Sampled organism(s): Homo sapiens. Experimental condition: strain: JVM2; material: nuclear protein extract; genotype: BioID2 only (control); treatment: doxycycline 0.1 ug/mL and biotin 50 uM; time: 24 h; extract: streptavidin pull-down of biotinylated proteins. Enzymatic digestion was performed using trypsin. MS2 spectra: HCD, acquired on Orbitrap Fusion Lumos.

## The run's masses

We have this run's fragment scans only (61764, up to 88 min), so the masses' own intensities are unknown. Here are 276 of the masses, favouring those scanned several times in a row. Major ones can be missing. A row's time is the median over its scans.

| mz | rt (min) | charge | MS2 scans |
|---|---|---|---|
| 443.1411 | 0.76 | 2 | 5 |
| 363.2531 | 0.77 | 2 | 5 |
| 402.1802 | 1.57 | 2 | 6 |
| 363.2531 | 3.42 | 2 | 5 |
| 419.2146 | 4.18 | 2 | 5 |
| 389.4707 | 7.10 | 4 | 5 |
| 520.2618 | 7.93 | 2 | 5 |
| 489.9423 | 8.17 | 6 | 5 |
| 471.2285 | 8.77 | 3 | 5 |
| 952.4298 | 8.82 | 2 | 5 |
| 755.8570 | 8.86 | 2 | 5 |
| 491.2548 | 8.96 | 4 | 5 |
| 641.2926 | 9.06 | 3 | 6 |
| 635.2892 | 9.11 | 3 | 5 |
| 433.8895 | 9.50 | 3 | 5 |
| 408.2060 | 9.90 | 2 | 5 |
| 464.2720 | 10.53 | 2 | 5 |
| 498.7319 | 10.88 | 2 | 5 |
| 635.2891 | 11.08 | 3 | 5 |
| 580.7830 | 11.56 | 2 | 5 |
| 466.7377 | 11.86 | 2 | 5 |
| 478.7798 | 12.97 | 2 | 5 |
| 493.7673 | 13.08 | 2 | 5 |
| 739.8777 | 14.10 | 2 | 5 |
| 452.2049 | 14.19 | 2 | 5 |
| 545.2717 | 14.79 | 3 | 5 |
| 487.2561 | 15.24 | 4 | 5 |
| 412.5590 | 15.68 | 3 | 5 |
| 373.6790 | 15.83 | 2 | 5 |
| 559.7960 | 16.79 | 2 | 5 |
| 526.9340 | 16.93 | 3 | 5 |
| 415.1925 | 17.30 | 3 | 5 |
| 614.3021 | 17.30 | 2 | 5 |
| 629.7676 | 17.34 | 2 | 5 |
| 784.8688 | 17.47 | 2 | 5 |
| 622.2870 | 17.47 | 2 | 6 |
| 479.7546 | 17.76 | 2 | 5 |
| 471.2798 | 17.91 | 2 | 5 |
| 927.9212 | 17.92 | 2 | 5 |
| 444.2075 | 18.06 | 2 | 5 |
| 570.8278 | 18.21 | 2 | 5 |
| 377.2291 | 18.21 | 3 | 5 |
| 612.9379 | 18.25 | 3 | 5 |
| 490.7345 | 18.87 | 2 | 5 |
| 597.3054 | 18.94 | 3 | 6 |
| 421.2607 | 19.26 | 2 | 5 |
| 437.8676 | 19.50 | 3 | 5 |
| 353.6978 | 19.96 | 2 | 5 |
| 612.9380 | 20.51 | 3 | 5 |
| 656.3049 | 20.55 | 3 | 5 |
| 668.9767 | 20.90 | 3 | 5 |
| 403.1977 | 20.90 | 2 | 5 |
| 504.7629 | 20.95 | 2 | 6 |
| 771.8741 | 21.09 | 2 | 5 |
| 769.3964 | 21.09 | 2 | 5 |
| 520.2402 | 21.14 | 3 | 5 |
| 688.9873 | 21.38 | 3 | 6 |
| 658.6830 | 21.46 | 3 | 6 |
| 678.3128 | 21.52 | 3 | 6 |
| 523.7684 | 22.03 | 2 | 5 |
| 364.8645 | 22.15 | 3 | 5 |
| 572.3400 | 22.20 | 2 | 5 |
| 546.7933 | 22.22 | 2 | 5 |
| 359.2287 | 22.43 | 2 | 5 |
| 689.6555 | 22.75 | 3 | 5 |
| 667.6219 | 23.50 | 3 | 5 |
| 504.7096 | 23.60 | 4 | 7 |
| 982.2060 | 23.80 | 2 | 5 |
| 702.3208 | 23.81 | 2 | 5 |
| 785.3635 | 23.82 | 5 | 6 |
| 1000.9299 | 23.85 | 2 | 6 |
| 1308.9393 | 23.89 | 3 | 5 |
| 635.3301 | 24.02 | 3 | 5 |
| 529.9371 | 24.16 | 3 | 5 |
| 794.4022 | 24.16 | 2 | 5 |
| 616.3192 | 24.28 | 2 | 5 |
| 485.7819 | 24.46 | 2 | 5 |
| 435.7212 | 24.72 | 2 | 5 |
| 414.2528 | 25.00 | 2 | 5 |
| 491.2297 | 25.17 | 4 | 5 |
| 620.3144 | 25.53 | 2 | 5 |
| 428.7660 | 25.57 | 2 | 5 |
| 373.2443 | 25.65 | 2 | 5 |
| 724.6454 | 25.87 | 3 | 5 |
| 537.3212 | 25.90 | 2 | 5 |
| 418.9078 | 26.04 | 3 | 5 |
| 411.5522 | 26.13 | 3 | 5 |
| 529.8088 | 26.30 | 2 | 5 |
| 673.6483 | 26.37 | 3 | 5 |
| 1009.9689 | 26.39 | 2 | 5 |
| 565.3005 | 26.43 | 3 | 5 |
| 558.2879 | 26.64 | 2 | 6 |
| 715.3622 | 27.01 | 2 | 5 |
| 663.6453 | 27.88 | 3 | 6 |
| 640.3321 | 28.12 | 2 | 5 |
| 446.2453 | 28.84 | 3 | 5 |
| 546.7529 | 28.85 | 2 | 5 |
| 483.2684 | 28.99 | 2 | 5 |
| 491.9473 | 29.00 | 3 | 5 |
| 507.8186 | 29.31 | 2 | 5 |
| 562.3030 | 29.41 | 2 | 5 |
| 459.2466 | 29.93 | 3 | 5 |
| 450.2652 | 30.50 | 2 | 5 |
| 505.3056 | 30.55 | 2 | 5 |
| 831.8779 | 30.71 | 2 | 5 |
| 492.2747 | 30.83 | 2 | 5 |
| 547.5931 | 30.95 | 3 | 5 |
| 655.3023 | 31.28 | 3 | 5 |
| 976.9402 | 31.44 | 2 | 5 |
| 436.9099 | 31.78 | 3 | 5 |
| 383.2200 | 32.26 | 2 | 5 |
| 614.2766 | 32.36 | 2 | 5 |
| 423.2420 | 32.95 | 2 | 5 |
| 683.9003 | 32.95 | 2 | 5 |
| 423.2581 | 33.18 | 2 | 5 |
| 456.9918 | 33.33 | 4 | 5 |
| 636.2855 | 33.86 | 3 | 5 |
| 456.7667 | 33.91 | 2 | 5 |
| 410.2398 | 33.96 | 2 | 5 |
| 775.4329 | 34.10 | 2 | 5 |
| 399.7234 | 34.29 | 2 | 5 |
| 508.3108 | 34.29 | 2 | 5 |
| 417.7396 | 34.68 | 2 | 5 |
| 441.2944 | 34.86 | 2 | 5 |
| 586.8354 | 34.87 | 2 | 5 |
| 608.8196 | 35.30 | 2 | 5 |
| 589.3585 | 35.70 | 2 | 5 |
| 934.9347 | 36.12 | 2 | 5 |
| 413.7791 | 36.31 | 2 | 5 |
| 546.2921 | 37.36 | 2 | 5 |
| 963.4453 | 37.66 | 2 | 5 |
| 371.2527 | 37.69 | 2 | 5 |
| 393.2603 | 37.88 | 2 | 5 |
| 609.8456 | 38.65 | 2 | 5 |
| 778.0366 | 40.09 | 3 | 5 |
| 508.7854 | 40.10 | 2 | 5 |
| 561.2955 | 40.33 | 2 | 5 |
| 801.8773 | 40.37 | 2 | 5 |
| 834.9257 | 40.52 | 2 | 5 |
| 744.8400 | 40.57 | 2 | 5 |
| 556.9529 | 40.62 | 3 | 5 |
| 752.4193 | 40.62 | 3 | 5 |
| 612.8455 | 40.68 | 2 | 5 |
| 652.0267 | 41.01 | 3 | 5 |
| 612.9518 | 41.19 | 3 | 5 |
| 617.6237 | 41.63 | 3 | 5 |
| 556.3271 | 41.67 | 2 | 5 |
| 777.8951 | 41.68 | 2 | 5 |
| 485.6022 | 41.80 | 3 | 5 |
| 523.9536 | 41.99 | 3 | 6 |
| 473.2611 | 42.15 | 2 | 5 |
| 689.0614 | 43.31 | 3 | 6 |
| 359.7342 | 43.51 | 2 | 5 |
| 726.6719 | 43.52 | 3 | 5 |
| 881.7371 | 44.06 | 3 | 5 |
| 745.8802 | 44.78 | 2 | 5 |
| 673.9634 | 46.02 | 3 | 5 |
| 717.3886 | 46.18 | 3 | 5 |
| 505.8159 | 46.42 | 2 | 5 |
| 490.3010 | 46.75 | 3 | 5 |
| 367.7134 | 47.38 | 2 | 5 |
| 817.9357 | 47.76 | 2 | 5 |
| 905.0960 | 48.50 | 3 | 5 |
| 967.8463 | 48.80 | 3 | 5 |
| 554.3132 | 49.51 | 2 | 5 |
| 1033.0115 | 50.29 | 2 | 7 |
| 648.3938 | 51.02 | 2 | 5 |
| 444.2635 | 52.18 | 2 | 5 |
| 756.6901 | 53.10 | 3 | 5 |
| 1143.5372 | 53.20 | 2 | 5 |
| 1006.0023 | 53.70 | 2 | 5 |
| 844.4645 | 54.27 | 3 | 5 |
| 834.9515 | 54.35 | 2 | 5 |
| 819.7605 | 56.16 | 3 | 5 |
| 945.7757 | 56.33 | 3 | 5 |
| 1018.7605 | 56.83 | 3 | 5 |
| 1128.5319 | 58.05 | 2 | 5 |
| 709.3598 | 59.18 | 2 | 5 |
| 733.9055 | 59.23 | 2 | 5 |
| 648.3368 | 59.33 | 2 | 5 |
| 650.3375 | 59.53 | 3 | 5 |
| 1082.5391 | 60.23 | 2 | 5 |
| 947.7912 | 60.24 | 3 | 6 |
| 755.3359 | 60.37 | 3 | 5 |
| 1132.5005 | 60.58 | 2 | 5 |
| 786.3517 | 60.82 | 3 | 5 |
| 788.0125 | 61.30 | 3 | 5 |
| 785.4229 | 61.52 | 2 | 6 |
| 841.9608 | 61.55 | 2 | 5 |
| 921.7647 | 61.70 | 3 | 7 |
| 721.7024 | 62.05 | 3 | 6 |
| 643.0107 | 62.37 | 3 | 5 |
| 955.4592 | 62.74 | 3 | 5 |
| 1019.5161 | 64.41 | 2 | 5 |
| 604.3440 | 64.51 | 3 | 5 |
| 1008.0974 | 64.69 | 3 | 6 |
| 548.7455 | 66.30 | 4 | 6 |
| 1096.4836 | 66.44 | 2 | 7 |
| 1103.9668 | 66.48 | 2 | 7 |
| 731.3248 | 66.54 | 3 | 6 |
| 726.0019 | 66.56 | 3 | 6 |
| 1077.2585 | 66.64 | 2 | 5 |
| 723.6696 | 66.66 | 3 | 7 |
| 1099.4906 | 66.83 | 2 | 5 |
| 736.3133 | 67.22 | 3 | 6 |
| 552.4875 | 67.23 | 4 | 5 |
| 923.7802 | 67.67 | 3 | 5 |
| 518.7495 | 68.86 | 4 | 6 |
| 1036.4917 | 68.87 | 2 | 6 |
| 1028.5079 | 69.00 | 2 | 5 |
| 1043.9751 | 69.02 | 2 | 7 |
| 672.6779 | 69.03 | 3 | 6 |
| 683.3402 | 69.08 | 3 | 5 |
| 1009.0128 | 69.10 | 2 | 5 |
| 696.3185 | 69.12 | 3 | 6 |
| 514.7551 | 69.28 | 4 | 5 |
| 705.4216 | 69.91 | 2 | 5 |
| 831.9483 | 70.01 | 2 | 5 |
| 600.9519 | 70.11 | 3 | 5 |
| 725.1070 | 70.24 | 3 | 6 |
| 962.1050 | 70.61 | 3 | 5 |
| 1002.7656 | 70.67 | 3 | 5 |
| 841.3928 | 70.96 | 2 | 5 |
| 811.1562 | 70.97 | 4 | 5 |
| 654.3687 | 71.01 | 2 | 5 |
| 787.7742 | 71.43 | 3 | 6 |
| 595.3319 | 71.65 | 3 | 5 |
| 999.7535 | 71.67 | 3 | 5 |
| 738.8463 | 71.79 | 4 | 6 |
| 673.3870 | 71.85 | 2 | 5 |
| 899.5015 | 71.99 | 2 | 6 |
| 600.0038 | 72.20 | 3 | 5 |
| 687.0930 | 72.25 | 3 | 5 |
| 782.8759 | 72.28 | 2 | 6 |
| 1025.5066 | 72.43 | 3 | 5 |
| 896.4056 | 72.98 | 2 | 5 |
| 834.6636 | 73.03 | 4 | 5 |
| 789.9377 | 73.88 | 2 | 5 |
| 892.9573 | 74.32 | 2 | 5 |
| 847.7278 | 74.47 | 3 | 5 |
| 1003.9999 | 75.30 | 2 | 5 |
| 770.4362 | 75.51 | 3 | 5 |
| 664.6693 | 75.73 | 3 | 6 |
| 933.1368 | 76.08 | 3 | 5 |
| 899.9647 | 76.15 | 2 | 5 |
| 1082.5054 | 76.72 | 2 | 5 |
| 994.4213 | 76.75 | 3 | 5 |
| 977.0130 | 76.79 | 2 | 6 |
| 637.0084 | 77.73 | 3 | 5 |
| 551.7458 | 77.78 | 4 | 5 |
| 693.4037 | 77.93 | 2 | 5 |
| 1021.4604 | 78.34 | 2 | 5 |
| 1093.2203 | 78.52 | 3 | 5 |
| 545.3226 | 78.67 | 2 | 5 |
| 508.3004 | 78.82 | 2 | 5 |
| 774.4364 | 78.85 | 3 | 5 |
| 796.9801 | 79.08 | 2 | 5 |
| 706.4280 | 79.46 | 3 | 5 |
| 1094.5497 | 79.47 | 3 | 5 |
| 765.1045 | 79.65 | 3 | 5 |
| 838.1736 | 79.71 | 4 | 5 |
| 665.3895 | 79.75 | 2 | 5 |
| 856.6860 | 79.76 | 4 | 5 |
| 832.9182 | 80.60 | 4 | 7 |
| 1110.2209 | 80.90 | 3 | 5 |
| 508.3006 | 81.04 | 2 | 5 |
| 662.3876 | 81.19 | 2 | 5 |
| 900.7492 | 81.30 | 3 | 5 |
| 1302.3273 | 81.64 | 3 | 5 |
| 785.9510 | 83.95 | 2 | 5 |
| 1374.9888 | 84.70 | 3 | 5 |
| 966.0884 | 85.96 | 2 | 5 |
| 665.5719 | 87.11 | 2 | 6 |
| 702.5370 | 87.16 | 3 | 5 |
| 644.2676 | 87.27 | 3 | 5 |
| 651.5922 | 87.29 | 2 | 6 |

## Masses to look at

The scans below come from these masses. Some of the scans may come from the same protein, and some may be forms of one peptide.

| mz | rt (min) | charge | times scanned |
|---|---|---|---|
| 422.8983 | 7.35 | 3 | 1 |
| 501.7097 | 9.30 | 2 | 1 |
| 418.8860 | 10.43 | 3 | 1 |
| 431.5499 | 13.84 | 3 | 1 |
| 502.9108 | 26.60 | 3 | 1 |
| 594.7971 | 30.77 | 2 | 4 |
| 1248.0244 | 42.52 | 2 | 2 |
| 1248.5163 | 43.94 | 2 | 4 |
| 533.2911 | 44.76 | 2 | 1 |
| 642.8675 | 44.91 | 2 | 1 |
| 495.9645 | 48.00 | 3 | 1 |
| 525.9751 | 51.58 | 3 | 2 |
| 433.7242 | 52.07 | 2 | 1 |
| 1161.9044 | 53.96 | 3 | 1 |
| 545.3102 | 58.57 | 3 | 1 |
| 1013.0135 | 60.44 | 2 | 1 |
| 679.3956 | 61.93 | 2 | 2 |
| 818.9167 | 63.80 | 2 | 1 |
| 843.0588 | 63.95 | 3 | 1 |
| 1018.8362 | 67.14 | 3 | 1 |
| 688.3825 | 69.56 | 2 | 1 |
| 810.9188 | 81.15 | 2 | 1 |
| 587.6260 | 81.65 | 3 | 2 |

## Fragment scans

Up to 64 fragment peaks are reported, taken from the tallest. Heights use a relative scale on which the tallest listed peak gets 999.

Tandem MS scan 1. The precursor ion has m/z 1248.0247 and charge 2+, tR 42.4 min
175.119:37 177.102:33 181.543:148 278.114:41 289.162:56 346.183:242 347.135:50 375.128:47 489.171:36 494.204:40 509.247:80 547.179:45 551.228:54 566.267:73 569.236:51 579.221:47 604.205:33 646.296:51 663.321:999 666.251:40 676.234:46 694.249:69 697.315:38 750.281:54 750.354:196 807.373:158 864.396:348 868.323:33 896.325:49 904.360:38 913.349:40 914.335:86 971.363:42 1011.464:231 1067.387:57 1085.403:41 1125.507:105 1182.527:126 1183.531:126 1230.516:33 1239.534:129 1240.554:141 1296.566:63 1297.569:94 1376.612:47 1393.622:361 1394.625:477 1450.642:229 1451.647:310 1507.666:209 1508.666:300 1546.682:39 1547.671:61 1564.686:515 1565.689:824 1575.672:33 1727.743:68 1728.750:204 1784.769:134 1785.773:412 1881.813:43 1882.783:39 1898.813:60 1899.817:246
First choice: GFGDGYNGYGGGPGGGNFGGSPGYGGGR
Match probability: 0.99
Peak annotations: [(175.119, "y1"), (289.162, "y3"), (346.183, "y4"), (509.247, "y5"), (566.267, "y6"), (663.321, "y7"), (750.354, "y8"), (807.373, "y9"), (864.396, "y10"), (1011.464, "y11"), (1125.507, "y12"), (1182.527, "y13"), (1296.566, "y15"), (1393.622, "y16"), (697.315, "y16 2+"), (1450.642, "y17"), (1507.666, "y18"), (1564.686, "y19"), (1727.743, "y20"), (1784.769, "y21"), (1898.813, "y22"), (646.296, "y7-NH3"), (1546.682, "y19-H2O"), (1547.671, "y19-NH3"), (579.221, "b6-H2O"), (694.249, "b7-NH3"), (750.281, "b8-H2O"), (913.349, "b9-H2O"), (914.335, "b9-NH3"), (1085.403, "b12-NH3"), (177.102, "a2"), (278.114, "internal-YN"), (1183.531, "y13 M+1"), (1297.569, "y15 M+1"), (1394.625, "y16 M+1"), (1451.647, "y17 M+1"), (1508.666, "y18 M+1"), (1565.689, "y19 M+1")]

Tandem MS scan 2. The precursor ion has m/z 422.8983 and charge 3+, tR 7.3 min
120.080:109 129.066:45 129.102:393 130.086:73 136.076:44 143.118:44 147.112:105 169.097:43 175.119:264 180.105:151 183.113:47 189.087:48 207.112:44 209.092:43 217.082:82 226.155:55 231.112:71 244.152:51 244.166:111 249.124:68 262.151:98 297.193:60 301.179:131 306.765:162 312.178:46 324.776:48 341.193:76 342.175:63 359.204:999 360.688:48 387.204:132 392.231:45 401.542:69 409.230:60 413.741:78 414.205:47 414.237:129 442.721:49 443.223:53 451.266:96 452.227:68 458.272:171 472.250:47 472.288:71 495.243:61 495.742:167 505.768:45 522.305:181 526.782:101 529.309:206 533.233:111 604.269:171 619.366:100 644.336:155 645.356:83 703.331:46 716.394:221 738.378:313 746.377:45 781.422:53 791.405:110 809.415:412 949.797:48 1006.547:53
First choice: KPAPGATDAVPSR
Match probability: 0.99
Peak annotations: [(175.119, "y1"), (262.151, "y2"), (359.204, "y3"), (180.105, "y3 2+"), (458.272, "y4"), (529.309, "y5"), (644.336, "y6"), (226.155, "b2"), (297.193, "b3"), (451.266, "b5"), (522.305, "b6"), (312.178, "b7 2+"), (738.378, "b8"), (809.415, "b9"), (341.193, "y3-H2O"), (342.175, "y3-NH3"), (360.688, "b8-H2O 2+"), (791.405, "b9-H2O"), (781.422, "a9"), (129.066, "internal-GA"), (169.097, "internal-PA"), (189.087, "internal-TD-CO"), (217.082, "internal-TD")]

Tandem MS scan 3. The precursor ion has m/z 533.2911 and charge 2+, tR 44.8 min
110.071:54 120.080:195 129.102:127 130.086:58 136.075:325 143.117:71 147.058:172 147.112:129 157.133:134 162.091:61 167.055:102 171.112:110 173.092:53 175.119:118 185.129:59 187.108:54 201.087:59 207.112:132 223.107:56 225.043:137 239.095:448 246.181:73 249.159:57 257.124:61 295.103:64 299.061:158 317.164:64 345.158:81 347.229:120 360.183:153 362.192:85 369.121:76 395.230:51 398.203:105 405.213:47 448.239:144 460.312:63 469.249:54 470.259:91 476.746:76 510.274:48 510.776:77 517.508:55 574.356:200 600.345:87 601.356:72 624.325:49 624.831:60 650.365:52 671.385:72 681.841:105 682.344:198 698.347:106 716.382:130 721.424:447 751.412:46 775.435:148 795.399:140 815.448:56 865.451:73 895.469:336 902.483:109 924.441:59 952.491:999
First choice: LGC[+71.0371]FNLTVK
Match probability: 0.90
Peak annotations: [(147.112, "y1"), (246.181, "y2"), (347.229, "y3"), (460.312, "y4"), (574.356, "y5"), (721.424, "y6"), (895.469, "y7"), (448.239, "y7 2+"), (952.491, "y8"), (476.746, "y8 2+"), (171.112, "b2"), (345.158, "b3"), (129.102, "y1-H2O"), (130.086, "y1-NH3"), (143.117, "a2"), (317.164, "a3"), (120.080, "imm F")]

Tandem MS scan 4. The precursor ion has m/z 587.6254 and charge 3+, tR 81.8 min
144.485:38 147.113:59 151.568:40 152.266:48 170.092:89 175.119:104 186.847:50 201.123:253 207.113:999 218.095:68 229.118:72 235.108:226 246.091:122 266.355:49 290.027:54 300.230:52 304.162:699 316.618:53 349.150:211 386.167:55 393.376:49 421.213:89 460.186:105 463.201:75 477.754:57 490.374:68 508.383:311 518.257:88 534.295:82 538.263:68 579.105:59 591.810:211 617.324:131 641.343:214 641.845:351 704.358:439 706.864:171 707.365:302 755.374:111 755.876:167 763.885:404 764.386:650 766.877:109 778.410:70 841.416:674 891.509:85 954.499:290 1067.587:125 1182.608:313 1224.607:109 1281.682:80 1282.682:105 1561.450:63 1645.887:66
First choice: AYNMVDIIHSVVDER
Match probability: 0.99
Peak annotations: [(175.119, "y1"), (304.162, "y2"), (518.257, "y4"), (617.324, "y5"), (704.358, "y6"), (841.416, "y7"), (421.213, "y7 2+"), (954.499, "y8"), (477.754, "y8 2+"), (1067.587, "y9"), (534.295, "y9 2+"), (1182.608, "y10"), (591.810, "y10 2+"), (1281.682, "y11"), (641.343, "y11 2+"), (706.864, "y12 2+"), (763.885, "y13 2+"), (235.108, "b2"), (349.150, "b3"), (755.374, "y13-NH3 2+"), (207.113, "a2"), (201.123, "internal-DI-CO"), (218.095, "internal-NM-CO"), (229.118, "internal-DI"), (246.091, "internal-NM"), (460.186, "internal-NMVD"), (755.876, "y13-NH3 2+ M+1"), (764.386, "y13 2+ M+1"), (1282.682, "y11 M+1")]

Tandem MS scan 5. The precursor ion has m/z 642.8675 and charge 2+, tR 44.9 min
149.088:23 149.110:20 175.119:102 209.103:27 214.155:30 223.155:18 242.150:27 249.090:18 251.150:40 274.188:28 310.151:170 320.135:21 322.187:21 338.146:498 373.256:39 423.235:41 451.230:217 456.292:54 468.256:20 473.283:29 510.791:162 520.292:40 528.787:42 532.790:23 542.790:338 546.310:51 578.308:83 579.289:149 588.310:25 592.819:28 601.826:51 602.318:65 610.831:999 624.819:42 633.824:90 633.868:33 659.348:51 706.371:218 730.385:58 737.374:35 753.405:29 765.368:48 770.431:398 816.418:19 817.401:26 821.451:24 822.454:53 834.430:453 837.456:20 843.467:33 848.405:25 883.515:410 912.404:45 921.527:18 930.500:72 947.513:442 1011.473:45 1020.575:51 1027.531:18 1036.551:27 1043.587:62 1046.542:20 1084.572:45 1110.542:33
First choice: QLLSLAAN[+0.9840]GIQR
Match probability: 0.75
Peak annotations: [(175.119, "y1"), (473.283, "y4"), (588.310, "y5"), (659.348, "y6"), (730.385, "y7"), (843.467, "y8"), (930.500, "y9"), (1043.587, "y10"), (242.150, "b2"), (214.155, "a2"), (633.868, "precursor-H2O 2+")]

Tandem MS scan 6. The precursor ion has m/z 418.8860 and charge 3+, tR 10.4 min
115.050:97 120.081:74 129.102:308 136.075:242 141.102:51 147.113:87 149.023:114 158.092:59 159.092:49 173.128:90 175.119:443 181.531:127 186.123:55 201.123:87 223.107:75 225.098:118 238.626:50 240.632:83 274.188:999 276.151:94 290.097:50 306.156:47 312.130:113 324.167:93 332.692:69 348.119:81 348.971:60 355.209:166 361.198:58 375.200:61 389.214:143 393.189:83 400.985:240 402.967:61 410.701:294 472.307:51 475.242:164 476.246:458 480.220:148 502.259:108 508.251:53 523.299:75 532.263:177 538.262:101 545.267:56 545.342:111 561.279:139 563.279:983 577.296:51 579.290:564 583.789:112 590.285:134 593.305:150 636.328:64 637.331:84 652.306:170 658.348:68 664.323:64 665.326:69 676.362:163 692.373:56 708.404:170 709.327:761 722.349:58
First choice: VSHSPALSSDVR
Match probability: 0.99
Peak annotations: [(175.119, "y1"), (274.188, "y2"), (389.214, "y3"), (476.246, "y4"), (238.626, "y4 2+"), (563.279, "y5"), (676.362, "y6"), (324.167, "b3"), (508.251, "b5"), (579.290, "b6"), (692.373, "b7"), (158.092, "y1-NH3"), (545.267, "y5-H2O"), (658.348, "y6-H2O"), (306.156, "b3-H2O"), (393.189, "b4-H2O"), (561.279, "b6-H2O"), (173.128, "internal-LS-CO"), (201.123, "internal-LS"), (225.098, "internal-SH"), (290.097, "internal-SSD"), (312.130, "internal-SHS")]

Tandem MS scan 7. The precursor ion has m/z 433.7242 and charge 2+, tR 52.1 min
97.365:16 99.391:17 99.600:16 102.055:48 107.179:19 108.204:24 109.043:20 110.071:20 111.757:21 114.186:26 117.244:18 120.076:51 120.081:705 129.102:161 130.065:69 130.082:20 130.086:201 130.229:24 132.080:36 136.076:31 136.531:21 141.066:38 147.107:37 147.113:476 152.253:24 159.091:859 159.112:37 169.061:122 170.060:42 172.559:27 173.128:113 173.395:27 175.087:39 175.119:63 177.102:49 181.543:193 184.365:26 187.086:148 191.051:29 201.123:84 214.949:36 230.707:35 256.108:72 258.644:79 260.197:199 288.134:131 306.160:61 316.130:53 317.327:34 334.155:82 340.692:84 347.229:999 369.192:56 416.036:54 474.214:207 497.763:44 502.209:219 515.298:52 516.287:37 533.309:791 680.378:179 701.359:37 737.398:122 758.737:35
First choice: EGFWSLK
Match probability: 0.99
Peak annotations: [(147.113, "y1"), (260.197, "y2"), (347.229, "y3"), (533.309, "y4"), (680.378, "y5"), (340.692, "y5 2+"), (737.398, "y6"), (129.102, "y1-H2O"), (130.086, "y1-NH3"), (515.298, "y4-H2O"), (516.287, "y4-NH3"), (258.644, "y4-NH3 2+"), (169.061, "b2-H2O"), (316.130, "b3-H2O"), (502.209, "b4-H2O"), (102.055, "a1"), (173.128, "internal-SL-CO"), (201.123, "internal-SL"), (306.160, "internal-FW-CO"), (334.155, "internal-FW"), (120.081, "imm F"), (159.091, "imm W")]

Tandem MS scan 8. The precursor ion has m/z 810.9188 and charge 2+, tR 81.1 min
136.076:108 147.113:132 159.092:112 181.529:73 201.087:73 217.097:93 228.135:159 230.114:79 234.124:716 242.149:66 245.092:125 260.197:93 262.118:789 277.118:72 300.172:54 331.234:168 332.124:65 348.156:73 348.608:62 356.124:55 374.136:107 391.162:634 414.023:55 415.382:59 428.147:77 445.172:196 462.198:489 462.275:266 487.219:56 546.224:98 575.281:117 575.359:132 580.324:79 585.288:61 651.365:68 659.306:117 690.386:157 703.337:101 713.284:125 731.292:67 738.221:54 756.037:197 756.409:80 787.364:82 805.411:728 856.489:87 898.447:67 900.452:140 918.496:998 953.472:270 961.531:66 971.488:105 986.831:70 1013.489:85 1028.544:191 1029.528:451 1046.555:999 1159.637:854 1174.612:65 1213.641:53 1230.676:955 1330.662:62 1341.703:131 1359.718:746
First choice: NFEALQIDDIMAIK
Match probability: 0.99
Peak annotations: [(147.113, "y1"), (260.197, "y2"), (331.234, "y3"), (462.275, "y4"), (575.359, "y5"), (690.386, "y6"), (805.411, "y7"), (918.496, "y8"), (1046.555, "y9"), (1159.637, "y10"), (580.324, "y10 2+"), (1230.676, "y11"), (1359.718, "y12"), (262.118, "b2"), (391.162, "b3"), (462.198, "b4"), (575.281, "b5"), (703.337, "b6"), (1028.544, "y9-H2O"), (1029.528, "y9-NH3"), (1213.641, "y11-NH3"), (1341.703, "y12-H2O"), (245.092, "b2-NH3"), (374.136, "b3-NH3"), (445.172, "b4-NH3"), (234.124, "a2"), (201.087, "internal-EA"), (242.149, "internal-LQ"), (277.118, "internal-FE"), (348.156, "internal-FEA")]

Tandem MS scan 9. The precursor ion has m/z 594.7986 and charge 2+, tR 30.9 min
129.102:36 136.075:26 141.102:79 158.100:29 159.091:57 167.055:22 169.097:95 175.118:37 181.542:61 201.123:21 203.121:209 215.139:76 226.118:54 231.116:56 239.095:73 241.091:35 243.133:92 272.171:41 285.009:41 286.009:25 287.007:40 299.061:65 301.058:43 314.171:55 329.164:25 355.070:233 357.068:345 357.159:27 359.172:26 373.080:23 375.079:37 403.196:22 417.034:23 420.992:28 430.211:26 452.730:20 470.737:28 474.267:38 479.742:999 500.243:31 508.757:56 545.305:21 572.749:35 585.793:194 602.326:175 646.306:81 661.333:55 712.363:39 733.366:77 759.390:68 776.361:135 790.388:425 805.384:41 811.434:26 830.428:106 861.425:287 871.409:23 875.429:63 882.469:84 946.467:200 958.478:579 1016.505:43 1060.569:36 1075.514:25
First choice: MVPAGMGAGLER
Match probability: 0.90
Peak annotations: [(175.118, "y1"), (474.267, "y4"), (545.305, "y5"), (602.326, "y6"), (733.366, "y7"), (790.388, "y8"), (861.425, "y9"), (958.478, "y10"), (479.742, "y10 2+"), (231.116, "b2"), (470.737, "y10-H2O 2+"), (203.121, "a2"), (585.793, "precursor-H2O 2+"), (141.102, "internal-PA-CO"), (169.097, "internal-PA"), (215.139, "internal-LE-CO"), (226.118, "internal-PAG"), (243.133, "internal-LE"), (357.159, "internal-PAGM")]

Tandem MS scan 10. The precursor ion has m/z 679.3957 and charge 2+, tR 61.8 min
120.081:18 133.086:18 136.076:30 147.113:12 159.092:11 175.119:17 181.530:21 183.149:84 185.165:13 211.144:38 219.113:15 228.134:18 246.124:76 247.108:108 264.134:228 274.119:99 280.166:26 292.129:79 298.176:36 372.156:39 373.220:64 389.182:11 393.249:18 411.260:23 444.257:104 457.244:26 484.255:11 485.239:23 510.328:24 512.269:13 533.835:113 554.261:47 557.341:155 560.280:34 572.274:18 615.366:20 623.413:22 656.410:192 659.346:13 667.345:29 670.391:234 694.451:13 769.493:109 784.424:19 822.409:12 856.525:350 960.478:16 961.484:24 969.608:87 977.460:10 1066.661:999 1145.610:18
First choice: QYPISLVLAPTR
Match probability: 0.99
Peak annotations: [(175.119, "y1"), (373.220, "y3"), (444.257, "y4"), (557.341, "y5"), (656.410, "y6"), (769.493, "y7"), (856.525, "y8"), (969.608, "y9"), (1066.661, "y10"), (533.835, "y10 2+"), (615.366, "y11 2+"), (292.129, "b2"), (389.182, "b3"), (274.119, "b2-H2O"), (372.156, "b3-NH3"), (484.255, "b4-H2O"), (485.239, "b4-NH3"), (572.274, "b5-NH3"), (784.424, "b7-NH3"), (264.134, "a2"), (670.391, "precursor-H2O 2+"), (183.149, "internal-PI-CO"), (211.144, "internal-PI"), (280.166, "internal-PIS-H2O"), (298.176, "internal-PIS"), (411.260, "internal-PISL"), (510.328, "internal-PISLV"), (623.413, "internal-PISLVL"), (136.076, "imm Y")]

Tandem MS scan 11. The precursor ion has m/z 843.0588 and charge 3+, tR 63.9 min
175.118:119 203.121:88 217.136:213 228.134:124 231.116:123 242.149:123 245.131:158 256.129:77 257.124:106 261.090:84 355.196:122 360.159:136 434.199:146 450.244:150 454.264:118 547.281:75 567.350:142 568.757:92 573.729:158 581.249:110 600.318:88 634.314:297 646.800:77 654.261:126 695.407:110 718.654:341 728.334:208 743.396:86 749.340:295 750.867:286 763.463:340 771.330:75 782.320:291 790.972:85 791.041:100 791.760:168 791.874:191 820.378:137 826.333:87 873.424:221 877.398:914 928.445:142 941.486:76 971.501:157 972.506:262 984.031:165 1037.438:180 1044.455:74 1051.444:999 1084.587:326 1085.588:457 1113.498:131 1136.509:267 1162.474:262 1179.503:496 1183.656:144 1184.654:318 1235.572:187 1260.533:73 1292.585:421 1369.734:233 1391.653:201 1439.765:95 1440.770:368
First choice: VMEMYQPSAVVLQC[+71.0371]GADSLSGDR
Match probability: 0.90
Peak annotations: [(175.118, "y1"), (434.199, "y4"), (547.281, "y5"), (634.314, "y6"), (749.340, "y7"), (820.378, "y8"), (877.398, "y9"), (1051.444, "y10"), (1179.503, "y11"), (1292.585, "y12"), (646.800, "y12 2+"), (1391.653, "y13"), (873.424, "y17 2+"), (231.116, "b2"), (360.159, "b3"), (654.261, "b5"), (782.320, "b6"), (1037.438, "b9"), (1136.509, "b10"), (1235.572, "b11"), (1162.474, "y11-NH3"), (581.249, "y11-H2O 2+"), (928.445, "y18-H2O 2+"), (203.121, "a2"), (242.149, "internal-LQ"), (256.129, "internal-PSA"), (261.090, "internal-ME"), (355.196, "internal-PSAV"), (454.264, "internal-PSAVV"), (567.350, "internal-PSAVVL")]

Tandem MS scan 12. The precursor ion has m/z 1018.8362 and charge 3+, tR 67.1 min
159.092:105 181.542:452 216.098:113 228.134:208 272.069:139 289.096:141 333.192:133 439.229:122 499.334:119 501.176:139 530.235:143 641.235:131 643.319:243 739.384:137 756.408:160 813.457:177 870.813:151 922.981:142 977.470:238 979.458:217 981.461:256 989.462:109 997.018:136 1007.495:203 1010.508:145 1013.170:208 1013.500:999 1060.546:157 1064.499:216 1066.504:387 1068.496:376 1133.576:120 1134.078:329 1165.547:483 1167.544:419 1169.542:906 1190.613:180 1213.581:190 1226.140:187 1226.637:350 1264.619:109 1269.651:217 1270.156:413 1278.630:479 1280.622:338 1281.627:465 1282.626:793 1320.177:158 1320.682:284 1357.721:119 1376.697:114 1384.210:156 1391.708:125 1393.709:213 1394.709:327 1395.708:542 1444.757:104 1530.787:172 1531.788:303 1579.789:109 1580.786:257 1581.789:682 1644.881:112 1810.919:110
First choice: QC[+57.0215]QTSALFQFAEISSNTSQLGGAEPVKR
Match probability: 0.60
Peak annotations: [(499.334, "y4"), (813.457, "y8"), (1530.787, "y15"), (1133.576, "y21 2+"), (289.096, "b2"), (272.069, "b2-NH3"), (501.176, "b4-NH3"), (1013.170, "precursor-NH3 3+"), (1531.788, "y15 M+1")]
Looks chimeric with: INTQWLLTSGTTEANAWK (2+, m/z 1017.52): b2 228.134, y2 333.192, b5 643.319, b6 756.408, y9 977.470, y10 1064.499, y11 1165.547, y12 1278.630, y13 1391.708

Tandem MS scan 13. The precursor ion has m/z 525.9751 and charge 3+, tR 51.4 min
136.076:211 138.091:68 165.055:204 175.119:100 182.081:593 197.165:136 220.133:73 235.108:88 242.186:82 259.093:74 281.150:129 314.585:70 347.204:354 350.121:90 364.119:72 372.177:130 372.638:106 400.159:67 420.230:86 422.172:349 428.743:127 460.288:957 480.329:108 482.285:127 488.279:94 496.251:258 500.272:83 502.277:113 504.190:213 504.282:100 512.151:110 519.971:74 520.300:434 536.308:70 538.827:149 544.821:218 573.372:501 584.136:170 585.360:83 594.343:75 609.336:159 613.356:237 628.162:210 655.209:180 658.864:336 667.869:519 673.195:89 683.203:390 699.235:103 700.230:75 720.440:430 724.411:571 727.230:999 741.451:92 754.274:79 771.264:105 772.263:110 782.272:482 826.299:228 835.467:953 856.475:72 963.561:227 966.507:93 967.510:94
First choice: KIEEIKDFLLTAR
Match probability: 0.99
Peak annotations: [(175.119, "y1"), (347.204, "y3"), (460.288, "y4"), (573.372, "y5"), (720.440, "y6"), (835.467, "y7"), (963.561, "y8"), (482.285, "y8 2+"), (538.827, "y9 2+"), (667.869, "y11 2+"), (724.411, "y12 2+"), (242.186, "b2"), (500.272, "b4"), (613.356, "b5"), (741.451, "b6"), (856.475, "b7"), (428.743, "b7 2+"), (502.277, "b8 2+"), (594.343, "y10-H2O 2+"), (658.864, "y11-H2O 2+"), (420.230, "b7-NH3 2+"), (585.360, "a5"), (519.971, "precursor-H2O 3+"), (520.300, "precursor-NH3 3+"), (259.093, "internal-EE"), (372.177, "internal-IEE"), (504.282, "internal-IKDF")]
Looks chimeric with: IRPLPEEMLSYAR (3+, m/z 525.62): b4 480.329, y4 496.251, y5 609.336, b8 966.507

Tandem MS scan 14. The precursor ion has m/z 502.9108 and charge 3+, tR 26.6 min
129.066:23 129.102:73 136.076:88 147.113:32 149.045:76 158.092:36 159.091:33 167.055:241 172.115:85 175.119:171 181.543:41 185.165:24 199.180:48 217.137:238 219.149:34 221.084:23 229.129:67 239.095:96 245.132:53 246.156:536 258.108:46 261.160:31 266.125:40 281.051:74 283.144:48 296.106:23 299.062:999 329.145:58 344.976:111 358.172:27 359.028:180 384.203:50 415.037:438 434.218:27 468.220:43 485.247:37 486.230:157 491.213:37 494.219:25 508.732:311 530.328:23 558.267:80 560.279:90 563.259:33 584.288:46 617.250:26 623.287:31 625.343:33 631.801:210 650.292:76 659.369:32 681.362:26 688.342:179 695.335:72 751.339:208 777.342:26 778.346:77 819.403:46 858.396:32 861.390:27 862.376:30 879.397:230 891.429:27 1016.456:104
First choice: MLFVHQTSEC[+57.0215]VR
Match probability: 0.99
Peak annotations: [(175.119, "y1"), (434.218, "y3"), (563.259, "y4"), (650.292, "y5"), (751.339, "y6"), (879.397, "y7"), (1016.456, "y8"), (508.732, "y8 2+"), (558.267, "y9 2+"), (631.801, "y10 2+"), (688.342, "y11 2+"), (245.132, "b2"), (158.092, "y1-NH3"), (861.390, "y7-H2O"), (862.376, "y7-NH3"), (623.287, "y10-NH3 2+"), (217.137, "a2"), (384.203, "internal-FVH")]

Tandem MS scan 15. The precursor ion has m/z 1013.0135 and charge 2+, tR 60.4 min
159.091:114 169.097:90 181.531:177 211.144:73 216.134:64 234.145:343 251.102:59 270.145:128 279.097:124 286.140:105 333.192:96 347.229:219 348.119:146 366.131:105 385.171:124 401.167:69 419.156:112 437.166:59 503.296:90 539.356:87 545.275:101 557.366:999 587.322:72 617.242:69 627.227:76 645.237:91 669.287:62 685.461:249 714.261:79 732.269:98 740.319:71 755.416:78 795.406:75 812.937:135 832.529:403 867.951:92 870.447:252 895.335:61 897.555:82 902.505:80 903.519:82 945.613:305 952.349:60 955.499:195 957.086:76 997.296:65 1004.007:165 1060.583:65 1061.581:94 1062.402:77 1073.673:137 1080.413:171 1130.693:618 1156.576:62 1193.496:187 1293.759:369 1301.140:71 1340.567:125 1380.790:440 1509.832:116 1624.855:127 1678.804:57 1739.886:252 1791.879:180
First choice: DGIDDESYGQIFKPIISK
Match probability: 0.99
Peak annotations: [(234.145, "y2"), (347.229, "y3"), (557.366, "y5"), (685.461, "y6"), (832.529, "y7"), (945.613, "y8"), (1073.673, "y9"), (1130.693, "y10"), (1293.759, "y11"), (1380.790, "y12"), (1509.832, "y13"), (755.416, "y13 2+"), (1624.855, "y14"), (812.937, "y14 2+"), (1739.886, "y15"), (870.447, "y15 2+"), (955.499, "y17 2+"), (286.140, "b3"), (401.167, "b4"), (645.237, "b6"), (732.269, "b7"), (895.335, "b8"), (952.349, "b9"), (1080.413, "b10"), (1193.496, "b11"), (1340.567, "b12"), (1678.804, "b15"), (1791.879, "b16"), (216.134, "y2-H2O"), (539.356, "y5-H2O"), (627.227, "b6-H2O"), (714.261, "b7-H2O"), (1062.402, "b10-H2O"), (617.242, "a6"), (1004.007, "precursor-H2O 2+"), (211.144, "internal-PI"), (251.102, "internal-SY"), (437.166, "internal-ESYG")]

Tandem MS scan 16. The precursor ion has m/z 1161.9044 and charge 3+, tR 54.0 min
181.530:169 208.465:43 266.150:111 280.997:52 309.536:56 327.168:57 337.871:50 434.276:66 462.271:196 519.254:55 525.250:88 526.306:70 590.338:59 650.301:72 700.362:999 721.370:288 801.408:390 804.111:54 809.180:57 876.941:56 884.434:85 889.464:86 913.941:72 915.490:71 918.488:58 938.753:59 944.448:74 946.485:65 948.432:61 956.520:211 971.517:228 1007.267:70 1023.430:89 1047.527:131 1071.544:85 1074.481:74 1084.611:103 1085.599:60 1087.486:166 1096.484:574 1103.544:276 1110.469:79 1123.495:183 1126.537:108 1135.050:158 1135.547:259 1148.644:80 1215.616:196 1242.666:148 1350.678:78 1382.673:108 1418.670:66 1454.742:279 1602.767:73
First choice: GAMPPAPVPAGTPAPPGPATM[+15.9949]M[+15.9949]PDGTLGLTPPTTER
Match probability: 0.90
Peak annotations: [(700.362, "y6"), (801.408, "y7"), (971.517, "y9"), (1084.611, "y10"), (1242.666, "y12"), (1454.742, "y14"), (1135.050, "y22 2+"), (525.250, "b6"), (721.370, "b8"), (889.464, "b10"), (946.485, "b11"), (1047.527, "b12"), (1215.616, "b14"), (1126.537, "y22-NH3 2+"), (918.488, "a11"), (266.150, "internal-PPA"), (327.168, "internal-PAGT"), (462.271, "internal-PPAPV"), (1135.547, "y22 2+ M+1")]

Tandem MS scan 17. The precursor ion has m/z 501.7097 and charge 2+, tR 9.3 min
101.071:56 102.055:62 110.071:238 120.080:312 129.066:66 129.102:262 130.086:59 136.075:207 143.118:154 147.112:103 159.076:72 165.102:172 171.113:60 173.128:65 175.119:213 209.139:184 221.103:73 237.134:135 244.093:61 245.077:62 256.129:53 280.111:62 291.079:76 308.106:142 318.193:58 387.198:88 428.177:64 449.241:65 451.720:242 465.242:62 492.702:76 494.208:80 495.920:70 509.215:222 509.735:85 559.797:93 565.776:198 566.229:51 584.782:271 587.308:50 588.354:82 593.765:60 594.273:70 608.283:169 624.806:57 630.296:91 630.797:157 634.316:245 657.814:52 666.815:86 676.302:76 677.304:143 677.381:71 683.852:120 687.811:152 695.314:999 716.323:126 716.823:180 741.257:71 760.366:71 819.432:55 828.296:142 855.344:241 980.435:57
First choice: FC[+57.0215]SVSC[+57.0215]SR
Match probability: 0.99
Peak annotations: [(175.119, "y1"), (509.215, "y4"), (608.283, "y5"), (695.314, "y6"), (855.344, "y7"), (428.177, "y7 2+"), (308.106, "b2"), (494.208, "b4"), (828.296, "b7"), (677.304, "y6-H2O"), (280.111, "a2"), (492.702, "precursor-H2O 2+"), (120.080, "imm F")]

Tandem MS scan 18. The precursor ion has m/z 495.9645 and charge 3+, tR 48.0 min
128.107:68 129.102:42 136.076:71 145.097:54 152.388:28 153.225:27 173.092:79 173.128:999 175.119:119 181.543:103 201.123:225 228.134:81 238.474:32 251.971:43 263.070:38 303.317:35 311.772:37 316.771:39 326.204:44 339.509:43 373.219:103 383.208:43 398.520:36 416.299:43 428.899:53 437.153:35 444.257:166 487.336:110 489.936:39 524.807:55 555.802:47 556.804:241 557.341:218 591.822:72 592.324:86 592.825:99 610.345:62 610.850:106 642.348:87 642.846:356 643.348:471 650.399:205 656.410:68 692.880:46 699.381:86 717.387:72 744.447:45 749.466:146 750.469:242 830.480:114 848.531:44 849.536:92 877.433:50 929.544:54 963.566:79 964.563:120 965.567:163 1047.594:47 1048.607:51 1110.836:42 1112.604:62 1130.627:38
Compared with scan 10, this peptide measures about 128.09 Da heavier. The peaks in common include scan 10's y1, y3, y4, y5 and y6.
First choice: KQYPISLVLAPTR
Match probability: 0.99
Peak annotations: [(175.119, "y1"), (373.219, "y3"), (444.257, "y4"), (557.341, "y5"), (656.410, "y6"), (717.387, "b6"), (830.480, "b7"), (929.544, "b8"), (699.381, "b6-H2O"), (136.076, "imm Y")]
Looks chimeric with: TVTAM[+15.9949]DVVYALKR (3+, m/z 494.94): b2 201.123, y3 416.299, y4 487.336, y5 650.399, y6 749.466, y7 848.531, y8 963.566

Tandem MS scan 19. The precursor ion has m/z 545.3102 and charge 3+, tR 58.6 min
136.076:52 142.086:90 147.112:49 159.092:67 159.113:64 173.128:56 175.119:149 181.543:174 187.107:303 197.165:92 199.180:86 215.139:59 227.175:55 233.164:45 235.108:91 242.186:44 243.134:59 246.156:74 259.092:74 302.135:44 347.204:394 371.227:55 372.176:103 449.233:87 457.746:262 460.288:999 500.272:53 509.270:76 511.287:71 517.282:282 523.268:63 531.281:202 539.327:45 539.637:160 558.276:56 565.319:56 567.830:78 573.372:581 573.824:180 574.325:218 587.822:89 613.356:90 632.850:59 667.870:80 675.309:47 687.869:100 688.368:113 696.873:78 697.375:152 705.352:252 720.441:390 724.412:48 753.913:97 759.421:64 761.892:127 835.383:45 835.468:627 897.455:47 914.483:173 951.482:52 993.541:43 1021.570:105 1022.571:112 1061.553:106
Relative to scan 13, this peptide measures about 58.01 Da heavier. Shared peaks include scan 13's b4, b5, y1, y3, y4, y5, y6 and y7. Shifted by that mass, divided by the ion's charge: scan 13's b7 to 914.483, b7 2+ to 457.746, b8 2+ to 531.281, y8 to 1021.570, y8 2+ to 511.287.
First choice: KIEEIK[+58.0055]DFLLTAR
Match probability: 0.75
Peak annotations: [(175.119, "y1"), (246.156, "y2"), (347.204, "y3"), (460.288, "y4"), (573.372, "y5"), (720.441, "y6"), (835.468, "y7"), (1021.570, "y8"), (511.287, "y8 2+"), (567.830, "y9 2+"), (696.873, "y11 2+"), (242.186, "b2"), (371.227, "b3"), (500.272, "b4"), (613.356, "b5"), (914.483, "b7"), (457.746, "b7 2+"), (1061.553, "b8"), (531.281, "b8 2+"), (587.822, "b9 2+"), (687.869, "y11-H2O 2+"), (897.455, "b7-NH3"), (449.233, "b7-NH3 2+"), (539.637, "precursor-NH3 3+"), (199.180, "internal-LL-CO"), (215.139, "internal-LT"), (227.175, "internal-LL"), (243.134, "internal-IE"), (259.092, "internal-EE"), (302.135, "internal-K[+58.0055]D"), (372.176, "internal-IEE"), (558.276, "internal-EEIK[+58.0055]"), (688.368, "y11-H2O 2+ M+1"), (1022.571, "y8 M+1")]

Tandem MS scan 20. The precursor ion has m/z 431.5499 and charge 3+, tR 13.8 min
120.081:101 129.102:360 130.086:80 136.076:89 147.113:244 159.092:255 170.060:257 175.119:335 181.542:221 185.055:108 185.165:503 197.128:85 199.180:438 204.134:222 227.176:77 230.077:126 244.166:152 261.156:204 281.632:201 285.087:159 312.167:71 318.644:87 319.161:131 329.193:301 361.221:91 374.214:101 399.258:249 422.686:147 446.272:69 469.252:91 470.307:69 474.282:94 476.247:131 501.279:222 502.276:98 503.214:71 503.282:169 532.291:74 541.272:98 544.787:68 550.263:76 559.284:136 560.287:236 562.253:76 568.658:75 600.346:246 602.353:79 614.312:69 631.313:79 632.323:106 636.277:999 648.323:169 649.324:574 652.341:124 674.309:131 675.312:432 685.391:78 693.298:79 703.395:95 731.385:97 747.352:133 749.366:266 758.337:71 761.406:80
First choice: HGVHMMVATPGR
Match probability: 0.90
Peak annotations: [(175.119, "y1"), (329.193, "y3"), (501.279, "y5"), (600.346, "y6"), (731.385, "y7"), (562.253, "b5"), (281.632, "b5 2+"), (693.298, "b6"), (312.167, "y3-NH3"), (541.272, "y10-NH3 2+")]

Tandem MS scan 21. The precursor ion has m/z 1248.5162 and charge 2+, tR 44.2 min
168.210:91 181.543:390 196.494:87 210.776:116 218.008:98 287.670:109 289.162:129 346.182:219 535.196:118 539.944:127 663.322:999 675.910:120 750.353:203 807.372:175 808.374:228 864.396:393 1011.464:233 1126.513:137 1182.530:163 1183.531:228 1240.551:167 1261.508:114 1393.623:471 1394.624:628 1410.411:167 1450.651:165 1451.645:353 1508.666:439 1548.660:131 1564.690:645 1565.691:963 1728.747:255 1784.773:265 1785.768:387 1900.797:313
Compared with scan 1, this peptide measures about 0.98 Da heavier. Shared peaks include that scan's y3, y4, y7, y8, y9, y10 and y11. Shifted by that mass: scan 1's y12 to 1126.513, y13 to 1183.531, y16 to 1394.624, y17 to 1451.645, y18 to 1508.666.
First choice: GFGDGYNGYGGGPGGGN[+0.9840]FGGSPGYGGGR
Match probability: 0.95
Peak annotations: [(289.162, "y3"), (346.182, "y4"), (663.322, "y7"), (750.353, "y8"), (807.372, "y9"), (864.396, "y10"), (1011.464, "y11"), (1126.513, "y12"), (1183.531, "y13"), (1240.551, "y14"), (1394.624, "y16"), (1451.645, "y17"), (1508.666, "y18"), (1565.691, "y19"), (1728.747, "y20"), (1785.768, "y21"), (1548.660, "y19-NH3")]

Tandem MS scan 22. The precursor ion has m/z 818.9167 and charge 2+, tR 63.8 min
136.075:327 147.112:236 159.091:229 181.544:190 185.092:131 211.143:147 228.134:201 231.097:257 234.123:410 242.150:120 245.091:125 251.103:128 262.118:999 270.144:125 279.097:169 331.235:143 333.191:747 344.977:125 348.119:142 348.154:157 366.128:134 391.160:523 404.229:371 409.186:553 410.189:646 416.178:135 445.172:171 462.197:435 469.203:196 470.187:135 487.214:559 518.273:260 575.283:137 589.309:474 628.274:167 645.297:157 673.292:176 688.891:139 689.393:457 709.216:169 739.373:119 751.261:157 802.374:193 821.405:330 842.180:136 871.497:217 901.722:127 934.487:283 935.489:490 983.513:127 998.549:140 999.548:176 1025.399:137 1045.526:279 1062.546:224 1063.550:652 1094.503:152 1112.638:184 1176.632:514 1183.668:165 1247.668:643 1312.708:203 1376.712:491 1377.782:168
Against scan 8, this peptide measures about 16.00 Da heavier. Shared peaks include that scan's b2, b3, b4, b5, y1 and y3. Moved by the same mass: scan 8's y7 to 821.405, y8 to 934.487, y9 to 1062.546.
First choice: NFEALQIDDIM[+15.9949]AIK
Match probability: 0.99
Peak annotations: [(147.112, "y1"), (331.235, "y3"), (821.405, "y7"), (934.487, "y8"), (1062.546, "y9"), (262.118, "b2"), (391.160, "b3"), (462.197, "b4"), (575.283, "b5"), (998.549, "y9-CH4SO"), (1045.526, "y9-NH3"), (245.091, "b2-NH3"), (445.172, "b4-NH3"), (234.123, "a2"), (348.154, "internal-FEA")]

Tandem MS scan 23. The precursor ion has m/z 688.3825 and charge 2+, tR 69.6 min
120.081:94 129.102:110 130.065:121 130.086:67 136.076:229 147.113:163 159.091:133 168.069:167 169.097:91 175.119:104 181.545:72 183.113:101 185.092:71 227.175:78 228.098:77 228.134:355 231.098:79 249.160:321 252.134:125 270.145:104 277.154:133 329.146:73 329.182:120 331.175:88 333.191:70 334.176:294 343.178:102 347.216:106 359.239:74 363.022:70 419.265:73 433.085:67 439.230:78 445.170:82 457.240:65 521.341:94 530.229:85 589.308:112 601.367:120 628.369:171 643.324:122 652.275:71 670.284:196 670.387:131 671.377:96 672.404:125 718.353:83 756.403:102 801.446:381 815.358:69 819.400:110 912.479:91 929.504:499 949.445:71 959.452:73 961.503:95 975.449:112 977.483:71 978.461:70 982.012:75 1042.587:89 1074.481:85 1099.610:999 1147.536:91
First choice: LYGLQEALEIAR
Match probability: 0.99
Peak annotations: [(175.119, "y1"), (359.239, "y3"), (601.367, "y5"), (672.404, "y6"), (801.446, "y7"), (929.504, "y8"), (1042.587, "y9"), (1099.610, "y10"), (277.154, "b2"), (334.176, "b3"), (912.479, "y8-NH3"), (249.160, "a2"), (329.146, "internal-QEA"), (136.076, "imm Y")]

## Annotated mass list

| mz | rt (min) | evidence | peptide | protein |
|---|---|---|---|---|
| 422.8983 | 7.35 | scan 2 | KPAPGATDAVPSR | ELL |
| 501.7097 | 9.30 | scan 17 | FC[+57.0215]SVSC[+57.0215]SR | L3MBTL2 (or a close relative) |
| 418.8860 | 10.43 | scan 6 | VSHSPALSSDVR | ARID2 |
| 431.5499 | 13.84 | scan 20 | HGVHMMVATPGR | DDX41 |
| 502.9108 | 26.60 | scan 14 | MLFVHQTSEC[+57.0215]VR | ZBTB2 |
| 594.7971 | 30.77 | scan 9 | MVPAGMGAGLER | HNRNPM |
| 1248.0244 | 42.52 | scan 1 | GFGDGYNGYGGGPGGGNFGGSPGYGGGR | HNRNPA2B1 |
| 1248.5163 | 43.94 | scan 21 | GFGDGYNGYGGGPGGGN[+0.9840]FGGSPGYGGGR | HNRNPA2B1 |
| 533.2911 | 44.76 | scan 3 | LGC[+71.0371]FNLTVK | HDAC2 |
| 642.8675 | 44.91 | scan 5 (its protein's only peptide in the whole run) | QLLSLAAN[+0.9840]GIQR (uncertain) | NUP58, if the peptide is right (rests on one peptide) |
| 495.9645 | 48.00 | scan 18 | KQYPISLVLAPTR | DDX3X (or a close relative) |
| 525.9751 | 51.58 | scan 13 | KIEEIKDFLLTAR | RPL38 |
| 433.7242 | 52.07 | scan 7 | EGFWSLK | SRCAP |
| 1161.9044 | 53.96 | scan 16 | GAMPPAPVPAGTPAPPGPATM[+15.9949]M[+15.9949]PDGTLGLTPPTTER | NONO |
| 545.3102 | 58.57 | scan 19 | KIEEIK[+58.0055]DFLLTAR (uncertain) | RPL38, if the peptide is right |
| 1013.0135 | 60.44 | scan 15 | DGIDDESYGQIFKPIISK | HDAC2 |
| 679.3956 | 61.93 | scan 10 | QYPISLVLAPTR | DDX3X (or a close relative) |
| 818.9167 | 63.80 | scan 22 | NFEALQIDDIM[+15.9949]AIK | BBX |
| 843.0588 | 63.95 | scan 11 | VMEMYQPSAVVLQC[+71.0371]GADSLSGDR | HDAC2 |
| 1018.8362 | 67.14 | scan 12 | QC[+57.0215]QTSALFQFAEISSNTSQLGGAEPVKR (uncertain) | BBX, if the peptide is right |
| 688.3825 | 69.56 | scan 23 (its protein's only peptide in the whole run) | LYGLQEALEIAR | TCF20 (rests on one peptide) |
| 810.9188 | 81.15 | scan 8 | NFEALQIDDIMAIK | BBX |
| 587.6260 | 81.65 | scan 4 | AYNMVDIIHSVVDER | PCCB |

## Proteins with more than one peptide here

- Scans 3, 11 and 15: 3 peptides of Histone deacetylase 2 (HDAC2, Q92769). These scans cover residues 231-280 of its 488 residues.
- Scans 10 and 18: 2 peptides of ATP-dependent RNA helicase DDX3X (DDX3X, O00571). These scans cover residues 264-276 of its 662 residues. Each could also come from a close relative.